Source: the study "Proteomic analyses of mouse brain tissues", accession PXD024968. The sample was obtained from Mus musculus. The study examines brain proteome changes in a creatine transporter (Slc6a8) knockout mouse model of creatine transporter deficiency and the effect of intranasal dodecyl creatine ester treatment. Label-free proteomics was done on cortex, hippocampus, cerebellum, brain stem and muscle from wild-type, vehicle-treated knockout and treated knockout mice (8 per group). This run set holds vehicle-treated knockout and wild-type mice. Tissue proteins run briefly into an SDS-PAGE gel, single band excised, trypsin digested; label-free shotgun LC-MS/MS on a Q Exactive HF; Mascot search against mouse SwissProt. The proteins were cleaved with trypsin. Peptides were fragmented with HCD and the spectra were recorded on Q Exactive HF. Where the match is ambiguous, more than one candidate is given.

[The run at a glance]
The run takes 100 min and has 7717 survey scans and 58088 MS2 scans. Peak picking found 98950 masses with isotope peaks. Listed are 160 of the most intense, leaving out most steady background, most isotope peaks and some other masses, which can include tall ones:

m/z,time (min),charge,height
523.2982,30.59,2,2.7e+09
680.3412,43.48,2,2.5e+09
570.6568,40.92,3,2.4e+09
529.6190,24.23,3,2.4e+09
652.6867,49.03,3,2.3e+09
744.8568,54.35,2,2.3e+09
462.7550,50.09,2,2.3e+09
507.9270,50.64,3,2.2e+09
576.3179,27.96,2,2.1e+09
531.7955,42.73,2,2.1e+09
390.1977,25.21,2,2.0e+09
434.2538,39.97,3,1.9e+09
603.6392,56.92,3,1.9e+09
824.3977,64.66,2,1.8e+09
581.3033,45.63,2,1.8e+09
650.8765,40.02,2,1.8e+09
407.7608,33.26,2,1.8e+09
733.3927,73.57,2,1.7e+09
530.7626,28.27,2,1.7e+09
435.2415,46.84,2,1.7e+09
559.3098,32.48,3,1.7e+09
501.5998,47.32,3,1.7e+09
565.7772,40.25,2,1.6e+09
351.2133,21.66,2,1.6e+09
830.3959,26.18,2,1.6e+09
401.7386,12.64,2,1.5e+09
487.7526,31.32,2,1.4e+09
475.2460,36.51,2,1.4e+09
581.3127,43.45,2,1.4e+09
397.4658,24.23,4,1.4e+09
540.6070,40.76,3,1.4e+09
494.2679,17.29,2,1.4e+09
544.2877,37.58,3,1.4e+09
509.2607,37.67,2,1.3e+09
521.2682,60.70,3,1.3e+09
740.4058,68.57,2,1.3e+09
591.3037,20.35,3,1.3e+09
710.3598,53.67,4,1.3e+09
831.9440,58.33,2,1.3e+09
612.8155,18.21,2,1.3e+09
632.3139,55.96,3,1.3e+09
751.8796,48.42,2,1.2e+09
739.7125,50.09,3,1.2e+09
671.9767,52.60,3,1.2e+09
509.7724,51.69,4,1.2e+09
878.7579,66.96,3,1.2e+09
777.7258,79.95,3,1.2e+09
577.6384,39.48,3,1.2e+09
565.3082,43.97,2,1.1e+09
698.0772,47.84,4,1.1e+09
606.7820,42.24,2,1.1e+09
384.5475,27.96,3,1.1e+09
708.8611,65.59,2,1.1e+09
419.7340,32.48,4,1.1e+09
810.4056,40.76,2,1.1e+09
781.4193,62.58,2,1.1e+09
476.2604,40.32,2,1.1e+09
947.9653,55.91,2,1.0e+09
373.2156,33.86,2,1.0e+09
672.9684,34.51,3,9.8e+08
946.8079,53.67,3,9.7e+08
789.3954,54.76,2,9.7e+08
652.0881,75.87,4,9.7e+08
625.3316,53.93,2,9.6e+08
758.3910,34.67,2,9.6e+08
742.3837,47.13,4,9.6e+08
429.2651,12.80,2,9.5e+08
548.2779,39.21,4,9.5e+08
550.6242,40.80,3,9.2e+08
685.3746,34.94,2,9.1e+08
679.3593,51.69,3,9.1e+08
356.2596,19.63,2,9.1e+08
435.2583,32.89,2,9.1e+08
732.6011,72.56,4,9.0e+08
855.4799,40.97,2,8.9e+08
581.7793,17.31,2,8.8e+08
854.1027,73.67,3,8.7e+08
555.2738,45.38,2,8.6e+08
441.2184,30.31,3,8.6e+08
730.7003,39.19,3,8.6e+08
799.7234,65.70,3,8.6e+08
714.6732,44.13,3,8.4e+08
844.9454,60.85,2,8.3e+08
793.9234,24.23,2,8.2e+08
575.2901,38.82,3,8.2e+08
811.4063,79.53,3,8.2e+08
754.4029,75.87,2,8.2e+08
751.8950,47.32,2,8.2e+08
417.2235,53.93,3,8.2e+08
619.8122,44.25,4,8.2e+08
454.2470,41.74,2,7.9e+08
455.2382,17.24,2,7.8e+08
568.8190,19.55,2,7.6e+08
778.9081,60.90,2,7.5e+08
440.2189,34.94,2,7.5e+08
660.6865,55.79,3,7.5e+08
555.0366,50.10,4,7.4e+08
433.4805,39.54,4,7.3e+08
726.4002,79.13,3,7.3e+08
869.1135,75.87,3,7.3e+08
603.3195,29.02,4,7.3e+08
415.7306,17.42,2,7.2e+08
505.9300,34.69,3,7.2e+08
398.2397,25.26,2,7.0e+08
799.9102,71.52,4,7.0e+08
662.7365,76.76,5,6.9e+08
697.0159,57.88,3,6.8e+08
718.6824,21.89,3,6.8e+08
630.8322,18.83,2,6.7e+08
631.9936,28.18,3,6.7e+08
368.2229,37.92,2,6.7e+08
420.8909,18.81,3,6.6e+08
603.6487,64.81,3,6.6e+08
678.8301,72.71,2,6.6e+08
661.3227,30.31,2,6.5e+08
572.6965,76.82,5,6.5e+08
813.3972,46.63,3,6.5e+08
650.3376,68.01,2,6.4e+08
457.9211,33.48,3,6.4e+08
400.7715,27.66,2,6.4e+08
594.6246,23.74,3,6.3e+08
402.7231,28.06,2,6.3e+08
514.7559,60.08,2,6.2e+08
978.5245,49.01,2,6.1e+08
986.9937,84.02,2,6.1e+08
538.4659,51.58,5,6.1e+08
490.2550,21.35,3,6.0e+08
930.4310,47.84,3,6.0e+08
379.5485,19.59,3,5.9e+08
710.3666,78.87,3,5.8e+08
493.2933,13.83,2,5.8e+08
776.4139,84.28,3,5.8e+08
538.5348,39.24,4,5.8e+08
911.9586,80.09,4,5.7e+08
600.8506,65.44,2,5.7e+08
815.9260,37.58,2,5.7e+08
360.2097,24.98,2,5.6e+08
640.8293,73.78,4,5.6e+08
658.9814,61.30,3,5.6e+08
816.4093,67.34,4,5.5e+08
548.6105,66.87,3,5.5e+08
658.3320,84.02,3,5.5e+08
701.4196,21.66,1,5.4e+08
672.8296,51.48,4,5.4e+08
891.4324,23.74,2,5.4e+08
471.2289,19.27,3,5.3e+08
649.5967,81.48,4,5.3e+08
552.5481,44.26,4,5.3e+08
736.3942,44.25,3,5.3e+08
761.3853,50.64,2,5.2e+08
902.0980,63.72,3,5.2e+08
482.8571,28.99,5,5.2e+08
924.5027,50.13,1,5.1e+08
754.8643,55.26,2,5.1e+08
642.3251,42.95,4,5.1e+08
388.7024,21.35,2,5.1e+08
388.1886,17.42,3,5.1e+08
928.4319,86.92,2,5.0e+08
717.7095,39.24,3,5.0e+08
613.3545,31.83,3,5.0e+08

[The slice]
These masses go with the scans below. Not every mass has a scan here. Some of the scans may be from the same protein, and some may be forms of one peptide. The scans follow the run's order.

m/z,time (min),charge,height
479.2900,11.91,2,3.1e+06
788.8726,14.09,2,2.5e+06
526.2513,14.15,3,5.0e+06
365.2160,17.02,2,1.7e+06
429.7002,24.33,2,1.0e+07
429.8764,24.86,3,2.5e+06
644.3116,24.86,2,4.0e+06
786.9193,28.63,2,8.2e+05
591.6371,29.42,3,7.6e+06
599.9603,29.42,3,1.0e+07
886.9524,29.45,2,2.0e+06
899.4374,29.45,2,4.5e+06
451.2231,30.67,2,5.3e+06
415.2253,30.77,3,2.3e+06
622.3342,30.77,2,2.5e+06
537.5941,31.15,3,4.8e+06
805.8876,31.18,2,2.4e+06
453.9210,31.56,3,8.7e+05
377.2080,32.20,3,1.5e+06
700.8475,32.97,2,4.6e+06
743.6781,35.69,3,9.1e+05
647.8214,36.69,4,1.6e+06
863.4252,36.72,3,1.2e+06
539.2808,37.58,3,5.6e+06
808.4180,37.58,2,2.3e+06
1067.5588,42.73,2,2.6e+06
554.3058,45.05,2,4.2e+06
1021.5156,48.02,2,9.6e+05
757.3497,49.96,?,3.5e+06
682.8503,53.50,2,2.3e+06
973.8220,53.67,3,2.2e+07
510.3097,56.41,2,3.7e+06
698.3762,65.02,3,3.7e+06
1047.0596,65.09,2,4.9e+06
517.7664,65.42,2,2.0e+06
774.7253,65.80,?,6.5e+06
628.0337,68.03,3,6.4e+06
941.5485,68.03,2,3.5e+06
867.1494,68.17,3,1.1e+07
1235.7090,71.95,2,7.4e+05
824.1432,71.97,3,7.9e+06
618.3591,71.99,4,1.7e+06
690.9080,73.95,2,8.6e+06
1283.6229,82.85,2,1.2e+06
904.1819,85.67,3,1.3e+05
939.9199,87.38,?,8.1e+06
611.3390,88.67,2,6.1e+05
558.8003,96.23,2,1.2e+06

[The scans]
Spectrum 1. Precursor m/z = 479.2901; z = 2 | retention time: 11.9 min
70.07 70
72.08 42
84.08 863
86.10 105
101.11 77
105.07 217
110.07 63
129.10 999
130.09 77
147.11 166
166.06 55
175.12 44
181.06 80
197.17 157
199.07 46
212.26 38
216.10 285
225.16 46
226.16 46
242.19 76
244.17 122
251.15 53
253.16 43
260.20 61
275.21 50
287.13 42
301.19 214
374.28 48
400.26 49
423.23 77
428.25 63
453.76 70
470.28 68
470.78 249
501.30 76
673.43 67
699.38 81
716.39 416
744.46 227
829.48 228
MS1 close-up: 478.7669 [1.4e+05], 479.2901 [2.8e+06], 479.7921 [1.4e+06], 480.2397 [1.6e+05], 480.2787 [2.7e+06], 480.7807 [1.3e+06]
Top hit: KLSQTVGPK
Confidence: 99%
From: Nascent polypeptide-associated complex subunit alpha, muscle-specific form (Naca, P70670)
Ions assigned: immonium P at 70.07 | immonium V at 72.08 | immonium K-NH3 at 84.08 | immonium L/I at 86.10 | a1 at 101.11 | y1-H2O at 129.10 | y1-NH3 at 130.09 | y1 at 147.11 | b2-NH3 at 225.16 | y2-H2O at 226.16 | b2 at 242.19 | y2 at 244.17 | y3 at 301.19 | y4 at 400.26 | precursor-NH3 2+ at 470.78 | y5 at 501.30 | y7 at 716.39 | y8 at 829.48

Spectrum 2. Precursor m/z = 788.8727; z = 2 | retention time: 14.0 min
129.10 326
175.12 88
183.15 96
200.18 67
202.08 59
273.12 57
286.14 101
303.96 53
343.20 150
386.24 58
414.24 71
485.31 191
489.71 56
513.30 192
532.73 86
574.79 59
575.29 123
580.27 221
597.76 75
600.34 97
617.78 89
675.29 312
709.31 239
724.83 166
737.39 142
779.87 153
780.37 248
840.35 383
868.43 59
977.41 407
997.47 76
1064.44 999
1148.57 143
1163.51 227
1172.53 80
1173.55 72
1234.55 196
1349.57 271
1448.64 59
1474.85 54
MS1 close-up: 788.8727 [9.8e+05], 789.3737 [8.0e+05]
Top hit: KVDAVSHMESSGSSR
Confidence: 99%
From: Nascent polypeptide-associated complex subunit alpha, muscle-specific form (Naca, P70670)
Ions assigned: y1 at 175.12 | a2 at 200.18 | internal VDA at 286.14 | b3 at 343.20 | a4 at 386.24 | b4 at 414.24 | a5 at 485.31 | b5 at 513.30 | y10 2+ at 532.73 | y6 at 580.27 | b6 at 600.34 | y12 2+ at 617.78 | y13 2+ at 675.29 | y7 at 709.31 | y14 2+ at 724.83 | b7 at 737.39 | precursor-H2O 2+ at 779.87 | precursor-NH3 2+ at 780.37 | y8 at 840.35 | b8 at 868.43 | y9 at 977.41 | b9 at 997.47 | y10 at 1064.44 | y11 at 1163.51 | y12 at 1234.55 | y13 at 1349.57 | y14 at 1448.64

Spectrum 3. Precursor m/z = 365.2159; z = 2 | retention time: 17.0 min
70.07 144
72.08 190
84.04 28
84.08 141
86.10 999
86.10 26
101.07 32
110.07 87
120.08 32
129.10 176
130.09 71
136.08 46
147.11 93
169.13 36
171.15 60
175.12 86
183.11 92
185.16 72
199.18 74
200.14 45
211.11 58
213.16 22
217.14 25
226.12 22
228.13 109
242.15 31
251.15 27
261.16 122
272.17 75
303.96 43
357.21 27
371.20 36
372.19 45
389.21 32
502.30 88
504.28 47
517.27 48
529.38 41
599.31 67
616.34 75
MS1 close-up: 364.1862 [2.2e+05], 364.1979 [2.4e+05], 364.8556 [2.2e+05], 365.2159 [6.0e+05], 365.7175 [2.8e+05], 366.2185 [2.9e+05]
Top hit: VQGALNK
Confidence: 85%
From: Bile salt export pump (Abcb11, Q9QY30)
Ions assigned: immonium V at 72.08 | immonium Q-NH3 at 84.04 | immonium K-NH3 at 84.08 | immonium L/I at 86.10 | immonium Q at 101.07 | y1-H2O at 129.10 | y1-NH3 at 130.09 | y1 at 147.11 | a2 at 200.14 | b2-NH3 at 211.11 | b2 at 228.13 | internal GAL at 242.15 | y2 at 261.16 | y3-NH3 at 357.21 | y5 at 502.30

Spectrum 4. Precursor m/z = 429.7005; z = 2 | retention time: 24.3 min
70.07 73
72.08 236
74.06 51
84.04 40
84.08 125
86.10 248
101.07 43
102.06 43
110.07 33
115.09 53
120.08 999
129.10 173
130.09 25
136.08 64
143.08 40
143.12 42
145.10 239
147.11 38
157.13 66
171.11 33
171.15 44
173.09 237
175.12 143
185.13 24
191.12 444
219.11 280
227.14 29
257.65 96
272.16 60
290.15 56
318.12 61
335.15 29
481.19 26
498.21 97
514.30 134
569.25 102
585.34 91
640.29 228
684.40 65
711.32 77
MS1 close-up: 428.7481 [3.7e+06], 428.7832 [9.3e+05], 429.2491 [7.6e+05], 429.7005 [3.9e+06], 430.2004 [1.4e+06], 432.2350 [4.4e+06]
Top hit: FAAAYC[+57.0215]R
Confidence: 99%
From: Pyruvate dehydrogenase E1 component subunit alpha, somatic form, mitochondrial (Pdha1, P35486)
Ions assigned: internal AA-CO at 115.09 | immonium F at 120.08 | immonium Y at 136.08 | internal AA at 143.08 | y1 at 175.12 | a2 at 191.12 | b2 at 219.11 | b3 at 290.15 | y2-NH3 at 318.12 | y2 at 335.15 | y3-NH3 at 481.19 | y3 at 498.21 | y4 at 569.25 | y5 at 640.29 | y6 at 711.32
Probably mixed in: TAVAPIER (2+, m/z 428.75): b2 at 173.09 | b3 at 272.16 | y4 at 514.30 | y5 at 585.34 | y6 at 684.40

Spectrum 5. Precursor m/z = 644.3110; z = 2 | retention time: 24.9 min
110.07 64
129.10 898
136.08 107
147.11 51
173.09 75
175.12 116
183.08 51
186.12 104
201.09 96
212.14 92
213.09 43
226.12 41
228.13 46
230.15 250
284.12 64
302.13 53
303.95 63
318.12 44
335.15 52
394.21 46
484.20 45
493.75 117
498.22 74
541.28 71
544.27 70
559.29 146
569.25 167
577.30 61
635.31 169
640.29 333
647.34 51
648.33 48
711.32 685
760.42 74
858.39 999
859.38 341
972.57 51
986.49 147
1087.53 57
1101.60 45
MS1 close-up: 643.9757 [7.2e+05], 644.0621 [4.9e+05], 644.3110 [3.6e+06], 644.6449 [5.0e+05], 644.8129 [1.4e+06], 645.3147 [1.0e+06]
Relative to scan 4, the neutral mass is about 429.22 Da heavier. The peaks in common include scan 4's y1, y2, y3, y4, y5 and y6. Shifted by that mass: scan 4's b2 to 648.33 (b6 here).
Top hit: EATKFAAAYC[+57.0215]R
Confidence: 99%
From: Pyruvate dehydrogenase E1 component subunit alpha, somatic form, mitochondrial (Pdha1, P35486)
Ions assigned: immonium Y at 136.08 | a2 at 173.09 | y1 at 175.12 | b2-H2O at 183.08 | b2 at 201.09 | internal TK-H2O at 212.14 | internal TK at 230.15 | b3-H2O at 284.12 | b3 at 302.13 | y2-NH3 at 318.12 | y2 at 335.15 | y8 2+ at 493.75 | y3 at 498.22 | y9 2+ at 544.27 | b5-H2O at 559.29 | y4 at 569.25 | b5 at 577.30 | precursor-H2O 2+ at 635.31 | y5 at 640.29 | b6 at 648.33 | y6 at 711.32 | y7 at 858.39 | y8 at 986.49 | y9 at 1087.53

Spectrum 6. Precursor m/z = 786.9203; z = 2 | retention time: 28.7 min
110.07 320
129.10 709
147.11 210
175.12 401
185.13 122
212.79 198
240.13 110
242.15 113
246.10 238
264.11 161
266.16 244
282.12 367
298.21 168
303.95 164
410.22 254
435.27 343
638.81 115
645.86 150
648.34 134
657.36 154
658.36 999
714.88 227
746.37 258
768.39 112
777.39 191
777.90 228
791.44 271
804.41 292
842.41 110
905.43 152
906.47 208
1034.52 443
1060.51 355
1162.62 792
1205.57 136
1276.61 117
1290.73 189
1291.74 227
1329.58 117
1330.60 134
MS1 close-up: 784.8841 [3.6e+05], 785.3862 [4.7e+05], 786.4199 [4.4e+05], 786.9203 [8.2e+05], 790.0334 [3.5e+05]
Top hit: GSHKKQDLQDLFR picked at isotope +1
Confidence: 99%
From: Carnitine O-palmitoyltransferase 1, muscle isoform (Cpt1b, Q924X2)
Ions assigned: immonium H at 110.07 | y1 at 175.12 | internal LQ at 242.15 | b3-H2O at 264.11 | internal HK at 266.16 | b3 at 282.12 | b4 at 410.22 | y3 at 435.27 | y10 2+ at 645.86 | precursor-NH3 2+ at 777.90 | y6 at 791.44 | y7 at 906.47 | y8 at 1034.52 | y9 at 1162.62 | y10 at 1290.73 | y10 iso1 at 1291.74

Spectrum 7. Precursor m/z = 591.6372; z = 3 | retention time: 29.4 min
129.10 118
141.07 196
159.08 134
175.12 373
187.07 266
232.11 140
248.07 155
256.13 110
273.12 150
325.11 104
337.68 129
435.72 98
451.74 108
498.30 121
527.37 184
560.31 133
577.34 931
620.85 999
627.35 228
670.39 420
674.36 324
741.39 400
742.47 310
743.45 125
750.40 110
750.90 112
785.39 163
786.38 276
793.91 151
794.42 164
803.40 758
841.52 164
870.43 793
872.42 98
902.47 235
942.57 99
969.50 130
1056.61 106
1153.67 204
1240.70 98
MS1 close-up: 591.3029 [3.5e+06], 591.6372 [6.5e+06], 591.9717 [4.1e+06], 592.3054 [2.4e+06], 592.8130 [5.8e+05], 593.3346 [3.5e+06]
Top hit: ADSC[+57.0215]VSPNTVSQPLK[+14.0157]R
Confidence: 85%
From: Nascent polypeptide-associated complex subunit alpha, muscle-specific form (Naca, P70670)
Ions assigned: a2 at 159.08 | y1 at 175.12 | b2 at 187.07 | internal SC[+57.0215] at 248.07 | y4 at 527.37 | y10 2+ at 577.34 | y11 2+ at 620.85 | y12 2+ at 670.39 | y13-H2O 2+ at 741.39 | y13 2+ at 750.40 | y13 2+ iso1 at 750.90 | y14 2+ at 793.91 | y14 2+ iso1 at 794.42 | y7 at 841.52 | y8 at 942.57 | y9 at 1056.61 | y10 at 1153.67 | y11 at 1240.70
Probably mixed in: VRELENEVENEQKR (3+, m/z 591.30): b4 at 498.30 | y4 at 560.31 | b5 at 627.35 | y5 at 674.36 | y6 at 803.40 | b7 at 870.43 | y7 at 902.47 | b8 at 969.50

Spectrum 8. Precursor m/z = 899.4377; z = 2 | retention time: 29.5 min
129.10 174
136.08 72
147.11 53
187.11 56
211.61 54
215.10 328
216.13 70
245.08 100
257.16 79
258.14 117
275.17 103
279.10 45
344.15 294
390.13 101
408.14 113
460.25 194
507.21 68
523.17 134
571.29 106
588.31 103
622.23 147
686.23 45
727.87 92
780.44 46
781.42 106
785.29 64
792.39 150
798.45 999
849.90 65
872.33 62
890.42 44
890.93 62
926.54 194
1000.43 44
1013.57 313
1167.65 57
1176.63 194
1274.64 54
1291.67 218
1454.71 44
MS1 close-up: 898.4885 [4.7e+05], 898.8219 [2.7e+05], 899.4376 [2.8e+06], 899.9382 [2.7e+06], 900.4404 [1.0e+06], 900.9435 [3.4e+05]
Top hit: VDEYDYSKPIQGQQK
Confidence: 99%
From: Succinate dehydrogenase [ubiquinone] flavoprotein subunit, mitochondrial (Sdha, Q8K2B3)
Ions assigned: y1-H2O at 129.10 | immonium Y at 136.08 | y1 at 147.11 | a2 at 187.11 | b2 at 215.10 | internal SK at 216.13 | internal DE at 245.08 | y2-H2O at 257.16 | y2-NH3 at 258.14 | y2 at 275.17 | internal YD at 279.10 | b3 at 344.15 | internal DEY-H2O at 390.13 | internal DEY at 408.14 | y4 at 460.25 | b4 at 507.21 | internal DEYD at 523.17 | y5-NH3 at 571.29 | y5 at 588.31 | b5 at 622.23 | y12 2+ at 727.87 | y7-NH3 at 781.42 | b6 at 785.29 | y13 2+ at 792.39 | y7 at 798.45 | y14 2+ at 849.90 | b7 at 872.33 | precursor-NH3 2+ at 890.93 | y8 at 926.54 | b8 at 1000.43 | y9 at 1013.57 | y10 at 1176.63 | y11-NH3 at 1274.64 | y11 at 1291.67 | y12 at 1454.71

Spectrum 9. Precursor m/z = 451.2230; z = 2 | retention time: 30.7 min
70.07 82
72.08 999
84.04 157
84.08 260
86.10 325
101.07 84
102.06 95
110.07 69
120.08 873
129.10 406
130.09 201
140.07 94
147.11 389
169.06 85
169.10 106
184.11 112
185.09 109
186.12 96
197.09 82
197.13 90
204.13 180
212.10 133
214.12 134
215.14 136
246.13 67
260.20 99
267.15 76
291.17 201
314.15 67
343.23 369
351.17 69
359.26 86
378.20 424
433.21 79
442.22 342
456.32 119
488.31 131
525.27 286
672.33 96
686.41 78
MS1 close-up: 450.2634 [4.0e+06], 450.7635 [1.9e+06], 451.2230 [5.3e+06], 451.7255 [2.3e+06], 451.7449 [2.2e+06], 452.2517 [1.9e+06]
Top hit: QTFFSSGK
Confidence: 99%
From: Carnitine O-palmitoyltransferase 1, muscle isoform (Cpt1b, Q924X2)
Ions assigned: immonium Q-NH3 at 84.04 | immonium K-NH3 at 84.08 | a1 at 101.07 | immonium F at 120.08 | y1-H2O at 129.10 | y1-NH3 at 130.09 | y1 at 147.11 | y2-H2O at 186.12 | y2 at 204.13 | b2-H2O at 212.10 | y3 at 291.17 | y4 at 378.20 | precursor-H2O 2+ at 442.22 | y5 at 525.27 | y6 at 672.33

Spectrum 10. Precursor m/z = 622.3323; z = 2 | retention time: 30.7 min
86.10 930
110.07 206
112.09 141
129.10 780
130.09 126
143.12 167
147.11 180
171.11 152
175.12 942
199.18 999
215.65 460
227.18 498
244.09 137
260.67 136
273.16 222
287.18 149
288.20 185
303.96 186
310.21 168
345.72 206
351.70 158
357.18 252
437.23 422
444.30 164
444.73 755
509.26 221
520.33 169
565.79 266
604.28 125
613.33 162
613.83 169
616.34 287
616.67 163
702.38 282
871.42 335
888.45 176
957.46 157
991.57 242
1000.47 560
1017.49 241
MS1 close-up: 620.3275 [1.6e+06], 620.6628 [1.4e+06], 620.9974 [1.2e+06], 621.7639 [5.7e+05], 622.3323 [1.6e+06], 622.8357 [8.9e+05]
Top hit: LLEGEEERLR
Confidence: 90%
From: Prelamin-A/C (Lmna, P48678)
Ions assigned: immonium L/I at 86.10 | immonium R-NH3 at 112.09 | y1 at 175.12 | a2 at 199.18 | b2 at 227.18 | y2 at 288.20 | y5 2+ at 351.70 | y3 at 444.30 | y7 2+ at 444.73 | y8 2+ at 509.26 | y9 2+ at 565.79 | precursor-H2O 2+ at 613.33 | precursor-NH3 2+ at 613.83 | y5 at 702.38 | y7-NH3 at 871.42 | y7 at 888.45 | y8-NH3 at 1000.47 | y8 at 1017.49

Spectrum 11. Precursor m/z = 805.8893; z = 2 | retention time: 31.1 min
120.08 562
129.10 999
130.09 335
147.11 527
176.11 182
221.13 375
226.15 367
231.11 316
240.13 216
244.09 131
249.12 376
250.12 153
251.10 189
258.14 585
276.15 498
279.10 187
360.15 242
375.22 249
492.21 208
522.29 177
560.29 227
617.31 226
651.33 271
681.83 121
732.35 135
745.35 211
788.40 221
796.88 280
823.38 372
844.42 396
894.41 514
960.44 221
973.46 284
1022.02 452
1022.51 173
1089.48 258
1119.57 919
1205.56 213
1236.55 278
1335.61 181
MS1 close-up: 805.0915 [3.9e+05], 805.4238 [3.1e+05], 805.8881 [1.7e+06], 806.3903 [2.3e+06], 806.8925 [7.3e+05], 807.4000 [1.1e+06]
Top hit: FTENPKAGDEFVEK
Confidence: 99%
From: Hydroxyacyl-coenzyme A dehydrogenase, mitochondrial (Hadh, Q61425)
Ions assigned: immonium F at 120.08 | y1-H2O at 129.10 | y1-NH3 at 130.09 | y1 at 147.11 | a2 at 221.13 | internal PK at 226.15 | b2-H2O at 231.11 | internal EN at 244.09 | b2 at 249.12 | y2-H2O at 258.14 | y2 at 276.15 | b3-H2O at 360.15 | y3 at 375.22 | b4 at 492.21 | y4 at 522.29 | y10 2+ at 560.29 | y11 2+ at 617.31 | y5 at 651.33 | y12 2+ at 681.83 | y13 2+ at 732.35 | precursor-H2O 2+ at 796.88 | y7 at 823.38 | y8 at 894.41 | b9 at 960.44 | y9 at 1022.51 | b10 at 1089.48 | y10 at 1119.57 | b11 at 1236.55 | b12 at 1335.61

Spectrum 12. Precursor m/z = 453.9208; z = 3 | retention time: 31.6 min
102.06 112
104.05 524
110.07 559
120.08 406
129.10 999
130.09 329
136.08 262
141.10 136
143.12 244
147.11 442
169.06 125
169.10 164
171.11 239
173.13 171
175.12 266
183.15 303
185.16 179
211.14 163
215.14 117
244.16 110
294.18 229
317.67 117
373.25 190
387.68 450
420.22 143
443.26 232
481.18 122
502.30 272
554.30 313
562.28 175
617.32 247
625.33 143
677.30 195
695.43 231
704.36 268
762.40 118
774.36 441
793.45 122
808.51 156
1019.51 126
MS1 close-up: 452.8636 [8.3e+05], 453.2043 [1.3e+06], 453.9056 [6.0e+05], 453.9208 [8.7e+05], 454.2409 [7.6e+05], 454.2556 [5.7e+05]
Top hit: IVKDSLSDEVVR
Confidence: 99%
From: Hydroxysteroid dehydrogenase-like protein 2 (Hsdl2, Q2TPA8)
Ions assigned: immonium E at 102.06 | y1 at 175.12 | a2 at 185.16 | y3 at 373.25 | y4 at 502.30 | y5 at 617.32 | y6 at 704.36 | y9 at 1019.51

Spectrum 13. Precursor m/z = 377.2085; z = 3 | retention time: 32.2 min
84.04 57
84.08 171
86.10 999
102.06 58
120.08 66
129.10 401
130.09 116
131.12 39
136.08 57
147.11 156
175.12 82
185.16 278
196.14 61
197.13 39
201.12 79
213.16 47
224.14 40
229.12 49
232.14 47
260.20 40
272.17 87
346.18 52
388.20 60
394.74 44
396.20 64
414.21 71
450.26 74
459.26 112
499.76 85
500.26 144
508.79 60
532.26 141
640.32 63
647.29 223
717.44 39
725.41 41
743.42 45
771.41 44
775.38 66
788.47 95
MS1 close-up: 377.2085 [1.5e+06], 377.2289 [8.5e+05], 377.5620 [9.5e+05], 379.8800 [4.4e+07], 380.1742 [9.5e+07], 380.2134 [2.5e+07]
Top hit: IQLKDWNGR
Confidence: 99%
From: Fibrinogen gamma chain (Fgg, Q8VCM7)
Ions assigned: immonium Q-NH3 at 84.04 | immonium K-NH3 at 84.08 | immonium L/I at 86.10 | y1 at 175.12 | b2-H2O at 224.14 | y2 at 232.14 | y3 at 346.18 | y6 2+ at 388.20 | y8-H2O 2+ at 499.76 | y8-NH3 2+ at 500.26 | y4 at 532.26 | y5 at 647.29 | y6 at 775.38

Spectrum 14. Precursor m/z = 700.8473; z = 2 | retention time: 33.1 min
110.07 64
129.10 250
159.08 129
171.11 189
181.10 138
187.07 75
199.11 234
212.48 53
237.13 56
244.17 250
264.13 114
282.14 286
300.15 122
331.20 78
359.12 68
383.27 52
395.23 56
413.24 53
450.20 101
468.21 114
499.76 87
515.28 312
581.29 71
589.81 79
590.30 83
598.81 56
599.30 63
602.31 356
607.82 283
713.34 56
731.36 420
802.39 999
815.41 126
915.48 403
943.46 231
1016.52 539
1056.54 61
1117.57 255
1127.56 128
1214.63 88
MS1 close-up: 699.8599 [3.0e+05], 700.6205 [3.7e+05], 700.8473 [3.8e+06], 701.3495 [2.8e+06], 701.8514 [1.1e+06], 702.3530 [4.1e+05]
Top hit: DAPTTLAESPSSPK
Confidence: 99%
From: Nascent polypeptide-associated complex subunit alpha, muscle-specific form (Naca, P70670)
Ions assigned: y1-H2O at 129.10 | a2 at 159.08 | internal PT-CO at 171.11 | internal PT-H2O at 181.10 | b2 at 187.07 | internal PT at 199.11 | y2 at 244.17 | internal PTT-H2O at 282.14 | internal PTT at 300.15 | y3 at 331.20 | internal PTTL at 413.24 | b5-H2O at 468.21 | y10-H2O 2+ at 499.76 | y5 at 515.28 | b6-H2O at 581.29 | y12-H2O 2+ at 598.81 | b6 at 599.30 | y6 at 602.31 | y12 2+ at 607.82 | y7-H2O at 713.34 | y7 at 731.36 | y8 at 802.39 | y9 at 915.48 | y10 at 1016.52 | y11 at 1117.57 | y12 at 1214.63

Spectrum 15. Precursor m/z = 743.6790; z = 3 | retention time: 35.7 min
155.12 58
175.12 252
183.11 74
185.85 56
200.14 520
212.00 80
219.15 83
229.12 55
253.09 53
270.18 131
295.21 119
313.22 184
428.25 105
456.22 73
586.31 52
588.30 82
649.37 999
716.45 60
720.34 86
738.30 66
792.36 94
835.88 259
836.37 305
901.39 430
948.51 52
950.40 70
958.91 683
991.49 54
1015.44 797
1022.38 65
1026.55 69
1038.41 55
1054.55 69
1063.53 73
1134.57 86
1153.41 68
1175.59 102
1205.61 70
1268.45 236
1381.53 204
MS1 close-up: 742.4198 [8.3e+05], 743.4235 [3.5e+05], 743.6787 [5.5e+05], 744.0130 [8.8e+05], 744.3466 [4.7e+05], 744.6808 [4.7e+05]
Top hit: AKIDMSSNNGC[+57.0215]MRDPTLYR
Confidence: 90%
From: Bifunctional glutamate/proline--tRNA ligase (Eprs1, Q8CGC7)
Ions assigned: y1 at 175.12 | b2-NH3 at 183.11 | b2 at 200.14 | internal ID at 229.12 | b3-H2O at 295.21 | b3 at 313.22 | b4 at 428.25 | y5 at 649.37 | y13 2+ at 792.36 | y14 2+ at 835.88 | y14 2+ iso1 at 836.37 | y15 2+ at 901.39 | y16-NH3 2+ at 950.40 | y16 2+ at 958.91 | y17 2+ at 1015.44

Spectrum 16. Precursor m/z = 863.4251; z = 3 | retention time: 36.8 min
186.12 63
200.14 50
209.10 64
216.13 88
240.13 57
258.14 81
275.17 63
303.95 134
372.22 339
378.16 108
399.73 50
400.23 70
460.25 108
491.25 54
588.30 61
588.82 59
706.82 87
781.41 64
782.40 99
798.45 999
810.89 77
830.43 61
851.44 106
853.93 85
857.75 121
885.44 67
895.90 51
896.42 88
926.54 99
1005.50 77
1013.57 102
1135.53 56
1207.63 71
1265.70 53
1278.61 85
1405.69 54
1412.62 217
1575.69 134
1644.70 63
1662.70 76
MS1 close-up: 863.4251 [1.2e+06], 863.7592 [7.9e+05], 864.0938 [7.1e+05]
Against scan 8, this peptide measures about 790.39 Da heavier. The peaks in common include scan 8's y2, y4, y5, y7, y8 and y9. Shifted by that mass: that scan's b2 to 1005.50 (b8 here), b5 to 1412.62 (b11 here), b6 to 1575.69 (b12 here), b7 to 1662.70 (b13 here).
Top hit: EDYKVRVDEYDYSKPIQGQQK
Confidence: 90%
From: Succinate dehydrogenase [ubiquinone] flavoprotein subunit, mitochondrial (Sdha, Q8K2B3)
Ions assigned: internal SK at 216.13 | y2-NH3 at 258.14 | y2 at 275.17 | y7 2+ at 399.73 | y4 at 460.25 | y5 at 588.30 | y10 2+ at 588.82 | b11 2+ at 706.82 | y7-NH3 at 781.41 | y7 at 798.45 | precursor-NH3 3+ at 857.75 | b14 2+ at 895.90 | y8 at 926.54 | b8 at 1005.50 | y9 at 1013.57 | b11 at 1412.62 | b12 at 1575.69 | b13-H2O at 1644.70 | b13 at 1662.70

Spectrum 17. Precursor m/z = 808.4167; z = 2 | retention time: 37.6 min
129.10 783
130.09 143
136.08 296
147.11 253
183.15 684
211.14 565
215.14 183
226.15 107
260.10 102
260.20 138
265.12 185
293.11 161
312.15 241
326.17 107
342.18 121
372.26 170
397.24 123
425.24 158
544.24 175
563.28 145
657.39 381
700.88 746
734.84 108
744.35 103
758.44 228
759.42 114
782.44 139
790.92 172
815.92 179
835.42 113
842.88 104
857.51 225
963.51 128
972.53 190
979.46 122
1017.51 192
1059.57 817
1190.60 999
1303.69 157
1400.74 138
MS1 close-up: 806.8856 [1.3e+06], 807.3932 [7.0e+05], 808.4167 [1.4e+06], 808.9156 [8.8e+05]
Top hit: VDPIMSDVTPTSPKK picked at isotope +1
Confidence: 90%
From: Nascent polypeptide-associated complex subunit alpha, muscle-specific form (Naca, P70670)
Ions assigned: y1-H2O at 129.10 | y1-NH3 at 130.09 | y1 at 147.11 | internal PI-CO at 183.15 | internal PI at 211.14 | internal PK at 226.15 | b3 at 312.15 | internal DPI at 326.17 | internal PIM at 342.18 | y3 at 372.26 | a4 at 397.24 | b4 at 425.24 | internal PIMSD at 544.24 | y6 at 657.39 | y13 2+ at 700.88 | y7 at 758.44 | y8 at 857.51 | y9 at 972.53 | y10 at 1059.57 | y11 at 1190.60 | y12 at 1303.69 | y13 at 1400.74

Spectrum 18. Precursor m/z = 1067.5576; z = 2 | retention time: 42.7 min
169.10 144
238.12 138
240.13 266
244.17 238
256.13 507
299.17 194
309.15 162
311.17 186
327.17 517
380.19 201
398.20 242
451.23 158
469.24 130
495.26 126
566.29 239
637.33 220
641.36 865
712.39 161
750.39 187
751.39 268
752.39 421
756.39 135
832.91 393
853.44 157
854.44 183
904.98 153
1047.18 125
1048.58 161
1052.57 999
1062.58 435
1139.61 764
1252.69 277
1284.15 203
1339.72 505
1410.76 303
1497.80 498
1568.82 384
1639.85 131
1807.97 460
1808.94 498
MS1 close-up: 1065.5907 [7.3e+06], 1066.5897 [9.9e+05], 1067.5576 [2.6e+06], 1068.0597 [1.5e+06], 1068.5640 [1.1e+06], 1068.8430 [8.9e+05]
Top hit: SPAAPAAASASLSPATAAPQTAPK
Confidence: 99%
From: Nascent polypeptide-associated complex subunit alpha, muscle-specific form (Naca, P70670)
Ions assigned: internal PA at 169.10 | b3-H2O at 238.12 | internal PAA at 240.13 | y2 at 244.17 | b3 at 256.13 | a4 at 299.17 | b4-H2O at 309.15 | internal AAPA at 311.17 | b4 at 327.17 | internal APQT at 398.20 | internal PAAASA at 469.24 | b6 at 495.26 | b7 at 566.29 | b8 at 637.33 | y6 at 641.36 | y7 at 712.39 | y11 at 1052.57 | y12 at 1139.61 | y13 at 1252.69 | y14 at 1339.72 | y15 at 1410.76 | y16 at 1497.80 | y17 at 1568.82 | y18 at 1639.85 | y20 at 1807.97

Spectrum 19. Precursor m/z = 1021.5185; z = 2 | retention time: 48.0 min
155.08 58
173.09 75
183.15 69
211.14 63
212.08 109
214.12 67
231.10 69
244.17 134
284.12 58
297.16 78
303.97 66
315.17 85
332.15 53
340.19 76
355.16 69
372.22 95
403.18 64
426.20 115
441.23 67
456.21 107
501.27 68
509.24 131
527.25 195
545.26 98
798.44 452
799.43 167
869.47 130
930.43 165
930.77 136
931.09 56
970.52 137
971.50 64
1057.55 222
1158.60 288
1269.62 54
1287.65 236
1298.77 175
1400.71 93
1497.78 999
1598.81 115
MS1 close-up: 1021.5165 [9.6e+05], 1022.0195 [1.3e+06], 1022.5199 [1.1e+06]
Top hit: AAATETPIETSTAPSLEGAPK
Confidence: 99%
From: Nascent polypeptide-associated complex subunit alpha, muscle-specific form (Naca, P70670)
Ions assigned: internal AT-H2O at 155.08 | internal AT at 173.09 | internal PI-CO at 183.15 | internal PI at 211.14 | b3 at 214.12 | internal TE at 231.10 | y2 at 244.17 | b4-H2O at 297.16 | b4 at 315.17 | internal TET at 332.15 | internal PIE at 340.19 | internal EGAP at 355.16 | y4 at 372.22 | internal ATET at 403.18 | b5-H2O at 426.20 | internal ETPI at 441.23 | y5 at 501.27 | b6-H2O at 527.25 | b6 at 545.26 | y8 at 798.44 | y9 at 869.47 | y10 at 970.52 | y11 at 1057.55 | y12 at 1158.60 | y13-H2O at 1269.62 | y13 at 1287.65 | y14 at 1400.71 | y15 at 1497.78 | y16 at 1598.81

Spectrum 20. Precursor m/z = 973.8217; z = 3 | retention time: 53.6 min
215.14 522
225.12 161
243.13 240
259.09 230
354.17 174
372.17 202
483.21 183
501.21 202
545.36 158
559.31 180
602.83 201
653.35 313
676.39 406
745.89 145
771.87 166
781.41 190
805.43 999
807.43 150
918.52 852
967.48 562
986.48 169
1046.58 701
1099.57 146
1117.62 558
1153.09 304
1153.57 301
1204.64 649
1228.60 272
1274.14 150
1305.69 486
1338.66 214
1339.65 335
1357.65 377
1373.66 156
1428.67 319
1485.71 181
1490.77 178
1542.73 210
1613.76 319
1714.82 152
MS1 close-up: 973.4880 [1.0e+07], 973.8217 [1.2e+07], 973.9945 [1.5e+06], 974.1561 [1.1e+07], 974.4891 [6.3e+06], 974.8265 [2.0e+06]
Top hit: no reliable match

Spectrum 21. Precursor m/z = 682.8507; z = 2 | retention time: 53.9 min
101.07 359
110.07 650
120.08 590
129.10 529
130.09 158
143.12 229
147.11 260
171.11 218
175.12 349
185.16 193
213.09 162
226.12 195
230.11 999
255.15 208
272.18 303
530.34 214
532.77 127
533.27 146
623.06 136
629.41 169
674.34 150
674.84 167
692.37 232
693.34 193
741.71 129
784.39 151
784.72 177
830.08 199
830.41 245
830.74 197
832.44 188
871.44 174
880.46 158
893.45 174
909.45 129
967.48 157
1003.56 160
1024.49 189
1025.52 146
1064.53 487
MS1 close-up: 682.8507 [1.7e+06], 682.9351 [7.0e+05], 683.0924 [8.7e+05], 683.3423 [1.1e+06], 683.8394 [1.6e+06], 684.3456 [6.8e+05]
Top hit: LVQMSIC[+57.0215]SSLAR
Confidence: 65%
Alternative assignments: WLPSTSPVTGYR picked at isotope +1 [20%]
More than one sequence is compatible with the scan.
From: 3'(2'),5'-bisphosphate nucleotidase 1 (Bpnt1, Q9Z0S1), if the peptide is right
Ions assigned for the leading candidate: immonium Q at 101.07 | y1 at 175.12 | a2 at 185.16 | precursor-NH3 2+ at 674.34 | precursor-NH3 2+ iso1 at 674.84 | y6 at 693.34 | y8 at 893.45 | y9 at 1024.49

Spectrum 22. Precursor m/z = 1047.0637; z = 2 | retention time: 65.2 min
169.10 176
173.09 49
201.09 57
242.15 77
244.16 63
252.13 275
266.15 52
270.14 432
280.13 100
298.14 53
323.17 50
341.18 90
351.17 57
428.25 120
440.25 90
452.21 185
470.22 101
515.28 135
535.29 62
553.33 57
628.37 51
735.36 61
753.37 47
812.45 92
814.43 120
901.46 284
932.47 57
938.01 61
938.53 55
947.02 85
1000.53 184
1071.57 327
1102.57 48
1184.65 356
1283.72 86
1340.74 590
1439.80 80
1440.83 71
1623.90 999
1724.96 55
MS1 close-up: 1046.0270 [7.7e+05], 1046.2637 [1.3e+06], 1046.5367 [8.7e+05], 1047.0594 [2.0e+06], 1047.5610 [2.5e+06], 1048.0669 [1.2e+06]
Top hit: EAPATPSVGVIAVSGEISPSPK
Confidence: 99%
From: Nascent polypeptide-associated complex subunit alpha, muscle-specific form (Naca, P70670)
Ions assigned: internal AP at 169.10 | a2 at 173.09 | b2 at 201.09 | y2 at 244.16 | a3 at 270.14 | b3-H2O at 280.13 | b3 at 298.14 | internal APAT at 341.18 | b4-H2O at 351.17 | y4 at 428.25 | internal PSVGV at 440.25 | b5-H2O at 452.21 | b5 at 470.22 | y5 at 515.28 | internal PSVGVI at 553.33 | y6 at 628.37 | b8-H2O at 735.36 | b8 at 753.37 | y17 2+ at 812.45 | y8 at 814.43 | y9 at 901.46 | y20-H2O 2+ at 938.01 | y20 2+ at 947.02 | y10 at 1000.53 | y11 at 1071.57 | y12 at 1184.65 | y13 at 1283.72 | y14 at 1340.74 | y15 at 1439.80 | y17 at 1623.90

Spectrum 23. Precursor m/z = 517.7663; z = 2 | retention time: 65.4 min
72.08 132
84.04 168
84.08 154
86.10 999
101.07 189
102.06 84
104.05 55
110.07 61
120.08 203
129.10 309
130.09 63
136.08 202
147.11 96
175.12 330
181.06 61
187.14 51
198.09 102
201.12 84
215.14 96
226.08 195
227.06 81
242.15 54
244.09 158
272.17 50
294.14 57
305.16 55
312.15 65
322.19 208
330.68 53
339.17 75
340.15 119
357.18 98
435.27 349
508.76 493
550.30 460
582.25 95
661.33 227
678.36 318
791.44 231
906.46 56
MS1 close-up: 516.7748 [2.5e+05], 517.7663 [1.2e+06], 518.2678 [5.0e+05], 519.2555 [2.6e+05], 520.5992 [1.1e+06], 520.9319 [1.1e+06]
Top hit: QDLQDLFR
Confidence: 99%
From: Carnitine O-palmitoyltransferase 1, muscle isoform (Cpt1b, Q924X2)
Ions assigned: immonium Q-NH3 at 84.04 | immonium L/I at 86.10 | a1 at 101.07 | immonium F at 120.08 | y1 at 175.12 | b2-H2O at 226.08 | b2-NH3 at 227.06 | internal LQ at 242.15 | b2 at 244.09 | y2-NH3 at 305.16 | y2 at 322.19 | y5-H2O 2+ at 330.68 | b3-H2O at 339.17 | b3-NH3 at 340.15 | b3 at 357.18 | y3 at 435.27 | precursor-H2O 2+ at 508.76 | y4 at 550.30 | b5-H2O at 582.25 | y5-NH3 at 661.33 | y5 at 678.36 | y6 at 791.44 | y7 at 906.46

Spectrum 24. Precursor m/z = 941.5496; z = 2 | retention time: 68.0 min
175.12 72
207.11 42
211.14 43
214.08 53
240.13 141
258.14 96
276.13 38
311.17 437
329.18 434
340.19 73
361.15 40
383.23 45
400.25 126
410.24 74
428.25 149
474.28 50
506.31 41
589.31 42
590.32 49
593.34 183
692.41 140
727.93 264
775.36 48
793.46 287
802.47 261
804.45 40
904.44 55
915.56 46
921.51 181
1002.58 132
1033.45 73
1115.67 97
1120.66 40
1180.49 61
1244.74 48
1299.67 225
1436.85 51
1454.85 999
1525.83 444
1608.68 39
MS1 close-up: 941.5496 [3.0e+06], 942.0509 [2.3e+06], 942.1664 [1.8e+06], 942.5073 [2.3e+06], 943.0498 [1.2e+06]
Top hit: GVTAVPLEISLPLKETSK
Confidence: 90%
From: Nascent polypeptide-associated complex subunit alpha, muscle-specific form (Naca, P70670)
Ions assigned: internal PL at 211.14 | b3-H2O at 240.13 | b3 at 258.14 | b4-H2O at 311.17 | b4 at 329.18 | internal PLE at 340.19 | a5 at 400.25 | b5-H2O at 410.24 | b5 at 428.25 | y13 2+ at 727.93 | y7 at 802.47 | y8 at 915.56 | y9 at 1002.58 | y10 at 1115.67 | y13 at 1454.85

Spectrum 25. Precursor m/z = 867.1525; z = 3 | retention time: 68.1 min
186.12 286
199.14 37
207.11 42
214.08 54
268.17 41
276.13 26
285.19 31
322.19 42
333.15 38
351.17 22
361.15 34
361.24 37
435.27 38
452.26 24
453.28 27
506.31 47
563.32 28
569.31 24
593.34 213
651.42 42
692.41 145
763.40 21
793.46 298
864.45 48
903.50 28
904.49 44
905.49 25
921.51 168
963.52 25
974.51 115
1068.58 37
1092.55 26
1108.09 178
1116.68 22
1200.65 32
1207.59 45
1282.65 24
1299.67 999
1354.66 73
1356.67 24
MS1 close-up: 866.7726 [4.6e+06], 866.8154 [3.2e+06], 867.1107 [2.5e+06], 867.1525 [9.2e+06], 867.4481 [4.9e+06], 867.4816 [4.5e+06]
Top hit: no confident match

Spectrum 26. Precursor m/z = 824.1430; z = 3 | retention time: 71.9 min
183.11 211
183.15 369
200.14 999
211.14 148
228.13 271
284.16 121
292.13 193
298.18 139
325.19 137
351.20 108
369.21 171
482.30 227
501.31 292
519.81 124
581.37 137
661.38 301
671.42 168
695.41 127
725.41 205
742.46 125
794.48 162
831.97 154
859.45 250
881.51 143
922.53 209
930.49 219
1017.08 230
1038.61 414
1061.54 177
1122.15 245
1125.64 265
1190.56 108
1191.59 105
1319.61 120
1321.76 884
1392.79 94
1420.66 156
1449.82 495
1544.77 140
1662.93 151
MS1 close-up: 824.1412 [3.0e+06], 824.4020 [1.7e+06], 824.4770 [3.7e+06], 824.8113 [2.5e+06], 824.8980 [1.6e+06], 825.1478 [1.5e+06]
Top hit: NLPISALVNVGAPVSPAQAGLPTRK
Confidence: 99%
From: Nascent polypeptide-associated complex subunit alpha, muscle-specific form (Naca, P70670)
Ions assigned: internal LP-CO at 183.15 | a2 at 200.14 | internal LP at 211.14 | b2 at 228.13 | internal PVS at 284.16 | internal PIS at 298.18 | b3 at 325.19 | internal PISA at 369.21 | internal PISAL at 482.30 | y4 at 501.31 | y10 2+ at 519.81 | y13 2+ at 661.38 | y6 at 671.42 | y15 2+ at 725.41 | y7 at 742.46 | y17 2+ at 831.97 | y18 2+ at 881.51 | b9 at 922.53 | y21 2+ at 1017.08 | y10 at 1038.61 | y23 2+ at 1122.15 | y11 at 1125.64 | y13 at 1321.76 | y14 at 1392.79 | y15 at 1449.82 | y17 at 1662.93
Probably mixed in: NLTEEMAGLDENIAK (2+, m/z 824.40): y8 at 859.45 | y9 at 930.49 | y12 at 1319.61 | y13 at 1420.66

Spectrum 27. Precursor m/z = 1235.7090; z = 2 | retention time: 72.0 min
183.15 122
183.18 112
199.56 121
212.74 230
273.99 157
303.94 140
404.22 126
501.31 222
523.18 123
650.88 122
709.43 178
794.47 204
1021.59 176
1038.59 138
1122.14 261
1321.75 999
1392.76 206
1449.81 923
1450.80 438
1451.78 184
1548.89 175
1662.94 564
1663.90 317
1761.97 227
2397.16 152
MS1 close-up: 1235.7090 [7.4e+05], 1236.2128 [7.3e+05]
Same neutral mass as scan 26, at another charge and at about the same time. Shared peaks include that scan's y4, y10, y13, y15, y17 and y23 2+.
Top hit: NLPISALVNVGAPVSPAQAGLPTRK
Confidence: 90%
From: Nascent polypeptide-associated complex subunit alpha, muscle-specific form (Naca, P70670)
Ions assigned: y4 at 501.31 | b7 at 709.43 | b10 at 1021.59 | y10 at 1038.59 | y23 2+ at 1122.14 | y13 at 1321.75 | y15 at 1449.81 | y16 at 1548.89 | y17 at 1662.94 | y18 at 1761.97

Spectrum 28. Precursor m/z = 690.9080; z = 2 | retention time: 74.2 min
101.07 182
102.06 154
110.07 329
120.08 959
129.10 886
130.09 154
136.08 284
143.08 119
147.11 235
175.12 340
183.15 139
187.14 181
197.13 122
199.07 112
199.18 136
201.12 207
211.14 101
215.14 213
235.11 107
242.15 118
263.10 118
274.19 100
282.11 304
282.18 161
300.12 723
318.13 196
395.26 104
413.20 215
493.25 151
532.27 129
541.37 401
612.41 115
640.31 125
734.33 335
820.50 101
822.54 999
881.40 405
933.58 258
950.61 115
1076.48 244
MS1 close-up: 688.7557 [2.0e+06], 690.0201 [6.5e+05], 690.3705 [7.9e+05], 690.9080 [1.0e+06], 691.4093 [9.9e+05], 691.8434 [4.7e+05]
Top hit: DTTLQPLAPIALK
Confidence: 99%
From: Nascent polypeptide-associated complex subunit alpha, muscle-specific form (Naca, P70670)
Ions assigned: immonium Q at 101.07 | y1-H2O at 129.10 | y1-NH3 at 130.09 | y1 at 147.11 | b2-H2O at 199.07 | internal PLA at 282.18 | b3-H2O at 300.12 | b3 at 318.13 | internal LAPI at 395.26 | b4-H2O at 413.20 | y5 at 541.37 | y6 at 612.41 | y8 at 822.54 | y9-NH3 at 933.58

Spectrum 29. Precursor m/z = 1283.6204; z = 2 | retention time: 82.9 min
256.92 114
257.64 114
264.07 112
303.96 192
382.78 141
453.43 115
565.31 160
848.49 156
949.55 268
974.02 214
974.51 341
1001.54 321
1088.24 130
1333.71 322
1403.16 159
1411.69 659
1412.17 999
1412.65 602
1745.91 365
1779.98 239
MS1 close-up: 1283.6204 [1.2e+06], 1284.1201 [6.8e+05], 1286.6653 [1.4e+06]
Top hit: VHVTQEDFEM[+15.9949]AVAKVMQKDSEK picked at isotope +1
Confidence: 50%
Alternative assignments: VHVTQEDFEMAVAKVM[+15.9949]QKDSEK picked at isotope +1 [5%]
Same sequence; the site is what is uncertain.
From: 26S proteasome regulatory subunit 8 (Psmc5, P62196), if the peptide is right
Ions assigned for the leading candidate: b5 at 565.31 | y12 at 1333.71

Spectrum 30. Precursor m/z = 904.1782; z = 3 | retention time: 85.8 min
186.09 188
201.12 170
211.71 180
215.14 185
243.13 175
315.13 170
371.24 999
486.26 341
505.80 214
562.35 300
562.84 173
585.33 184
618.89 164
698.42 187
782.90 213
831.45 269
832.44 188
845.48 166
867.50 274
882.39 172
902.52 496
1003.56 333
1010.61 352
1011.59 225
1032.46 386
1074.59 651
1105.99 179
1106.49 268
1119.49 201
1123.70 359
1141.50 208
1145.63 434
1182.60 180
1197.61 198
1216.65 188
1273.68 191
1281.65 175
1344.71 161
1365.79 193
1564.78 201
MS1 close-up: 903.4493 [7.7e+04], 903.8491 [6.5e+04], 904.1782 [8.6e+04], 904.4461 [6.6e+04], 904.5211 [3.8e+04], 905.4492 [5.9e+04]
Top hit: unidentified

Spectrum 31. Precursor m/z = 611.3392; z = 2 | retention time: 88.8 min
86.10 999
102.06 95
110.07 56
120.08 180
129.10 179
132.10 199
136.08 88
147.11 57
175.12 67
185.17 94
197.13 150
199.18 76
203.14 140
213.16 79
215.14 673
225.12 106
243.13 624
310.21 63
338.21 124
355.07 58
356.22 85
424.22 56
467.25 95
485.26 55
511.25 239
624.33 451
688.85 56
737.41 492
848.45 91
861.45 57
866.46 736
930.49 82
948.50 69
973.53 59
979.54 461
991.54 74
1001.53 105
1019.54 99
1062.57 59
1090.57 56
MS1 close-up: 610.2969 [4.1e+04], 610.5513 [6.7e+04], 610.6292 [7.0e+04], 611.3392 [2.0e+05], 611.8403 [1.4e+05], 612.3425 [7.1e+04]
Top hit: unidentified

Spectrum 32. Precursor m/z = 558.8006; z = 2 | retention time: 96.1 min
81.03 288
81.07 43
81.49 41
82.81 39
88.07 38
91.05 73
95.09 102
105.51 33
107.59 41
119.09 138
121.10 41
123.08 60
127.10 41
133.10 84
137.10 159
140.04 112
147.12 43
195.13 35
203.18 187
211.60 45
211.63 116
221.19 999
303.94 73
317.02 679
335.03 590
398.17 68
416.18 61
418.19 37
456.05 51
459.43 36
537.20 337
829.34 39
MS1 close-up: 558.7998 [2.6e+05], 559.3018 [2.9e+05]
Top hit: no reliable match

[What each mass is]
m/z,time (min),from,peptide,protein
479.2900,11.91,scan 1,KLSQTVGPK,Naca
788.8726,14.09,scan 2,KVDAVSHMESSGSSR,Naca
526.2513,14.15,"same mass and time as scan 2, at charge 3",KVDAVSHMESSGSSR,Naca
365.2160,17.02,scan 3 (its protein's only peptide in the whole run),VQGALNK,Abcb11 (rests on one peptide)
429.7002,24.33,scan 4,FAAAYC[+57.0215]R,Pdha1
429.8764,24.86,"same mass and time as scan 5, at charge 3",EATKFAAAYC[+57.0215]R,Pdha1
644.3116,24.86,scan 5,EATKFAAAYC[+57.0215]R,Pdha1
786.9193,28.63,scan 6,GSHKKQDLQDLFR picked at isotope +1,Cpt1b
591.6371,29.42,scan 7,ADSC[+57.0215]VSPNTVSQPLK[+14.0157]R,Naca
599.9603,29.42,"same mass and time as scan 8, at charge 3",VDEYDYSKPIQGQQK,Sdha
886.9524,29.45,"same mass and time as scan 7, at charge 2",ADSC[+57.0215]VSPNTVSQPLK[+14.0157]R,Naca
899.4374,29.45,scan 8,VDEYDYSKPIQGQQK,Sdha
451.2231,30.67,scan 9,QTFFSSGK,Cpt1b
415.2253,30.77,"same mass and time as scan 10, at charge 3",LLEGEEERLR,Lmna
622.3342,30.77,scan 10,LLEGEEERLR,Lmna
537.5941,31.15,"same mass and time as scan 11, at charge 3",FTENPKAGDEFVEK,Hadh
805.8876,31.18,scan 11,FTENPKAGDEFVEK,Hadh
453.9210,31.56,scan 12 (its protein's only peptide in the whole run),IVKDSLSDEVVR,Hsdl2 (rests on one peptide)
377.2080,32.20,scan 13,IQLKDWNGR,Fgg
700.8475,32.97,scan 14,DAPTTLAESPSSPK,Naca
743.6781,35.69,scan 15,AKIDMSSNNGC[+57.0215]MRDPTLYR,Eprs1
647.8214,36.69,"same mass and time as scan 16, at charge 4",EDYKVRVDEYDYSKPIQGQQK,Sdha
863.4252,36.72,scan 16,EDYKVRVDEYDYSKPIQGQQK,Sdha
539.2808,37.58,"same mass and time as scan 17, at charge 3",VDPIMSDVTPTSPKK picked at isotope +1,Naca
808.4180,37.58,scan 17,VDPIMSDVTPTSPKK picked at isotope +1,Naca
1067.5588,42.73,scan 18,SPAAPAAASASLSPATAAPQTAPK,Naca
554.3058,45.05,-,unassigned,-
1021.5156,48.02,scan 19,AAATETPIETSTAPSLEGAPK,Naca
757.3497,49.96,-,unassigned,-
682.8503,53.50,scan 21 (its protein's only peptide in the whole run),LVQMSIC[+57.0215]SSLAR (uncertain),"Bpnt1, if the peptide is right (rests on one peptide)"
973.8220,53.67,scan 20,unassigned,-
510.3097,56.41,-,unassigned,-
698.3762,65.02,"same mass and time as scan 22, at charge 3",EAPATPSVGVIAVSGEISPSPK,Naca
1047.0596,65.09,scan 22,EAPATPSVGVIAVSGEISPSPK,Naca
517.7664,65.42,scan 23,QDLQDLFR,Cpt1b
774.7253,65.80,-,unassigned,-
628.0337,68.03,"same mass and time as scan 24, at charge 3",GVTAVPLEISLPLKETSK,Naca
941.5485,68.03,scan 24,GVTAVPLEISLPLKETSK,Naca
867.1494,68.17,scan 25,unassigned,-
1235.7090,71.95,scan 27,NLPISALVNVGAPVSPAQAGLPTRK,Naca
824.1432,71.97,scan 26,NLPISALVNVGAPVSPAQAGLPTRK,Naca
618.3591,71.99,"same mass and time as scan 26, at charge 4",NLPISALVNVGAPVSPAQAGLPTRK,Naca
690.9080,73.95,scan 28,DTTLQPLAPIALK,Naca
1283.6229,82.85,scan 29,VHVTQEDFEM[+15.9949]AVAKVMQKDSEK picked at isotope +1 (uncertain),"Psmc5, if the peptide is right"
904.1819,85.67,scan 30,unassigned,-
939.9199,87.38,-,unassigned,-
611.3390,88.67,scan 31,unassigned,-
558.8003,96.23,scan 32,unassigned,-

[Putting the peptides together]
- Scans 1, 2, 7, 14, 17, 18, 19, 22, 24, 26, 27 and 28: 11 peptides of Nascent polypeptide-associated complex subunit alpha, muscle-specific form (Naca, P70670). These scans cover residues 480-517, 572-587, 665-679, 811-825, 1046-1063, 1189-1210, 1435-1443, 1481-1494, 1647-1670 and 1681-1701 of its 2187 residues.
- Scans 4 and 5: 2 peptides of Pyruvate dehydrogenase E1 component subunit alpha, somatic form, mitochondrial (Pdha1, P35486). These scans cover residues 264-274 of its 390 residues.
- Scans 6, 9 and 23: 3 peptides of Carnitine O-palmitoyltransferase 1, muscle isoform (Cpt1b, Q924X2). These scans cover residues 397-404 and 622-634 of its 772 residues.
- Scans 8 and 16: 2 peptides of Succinate dehydrogenase [ubiquinone] flavoprotein subunit, mitochondrial (Sdha, Q8K2B3). These scans cover residues 595-615 of its 664 residues.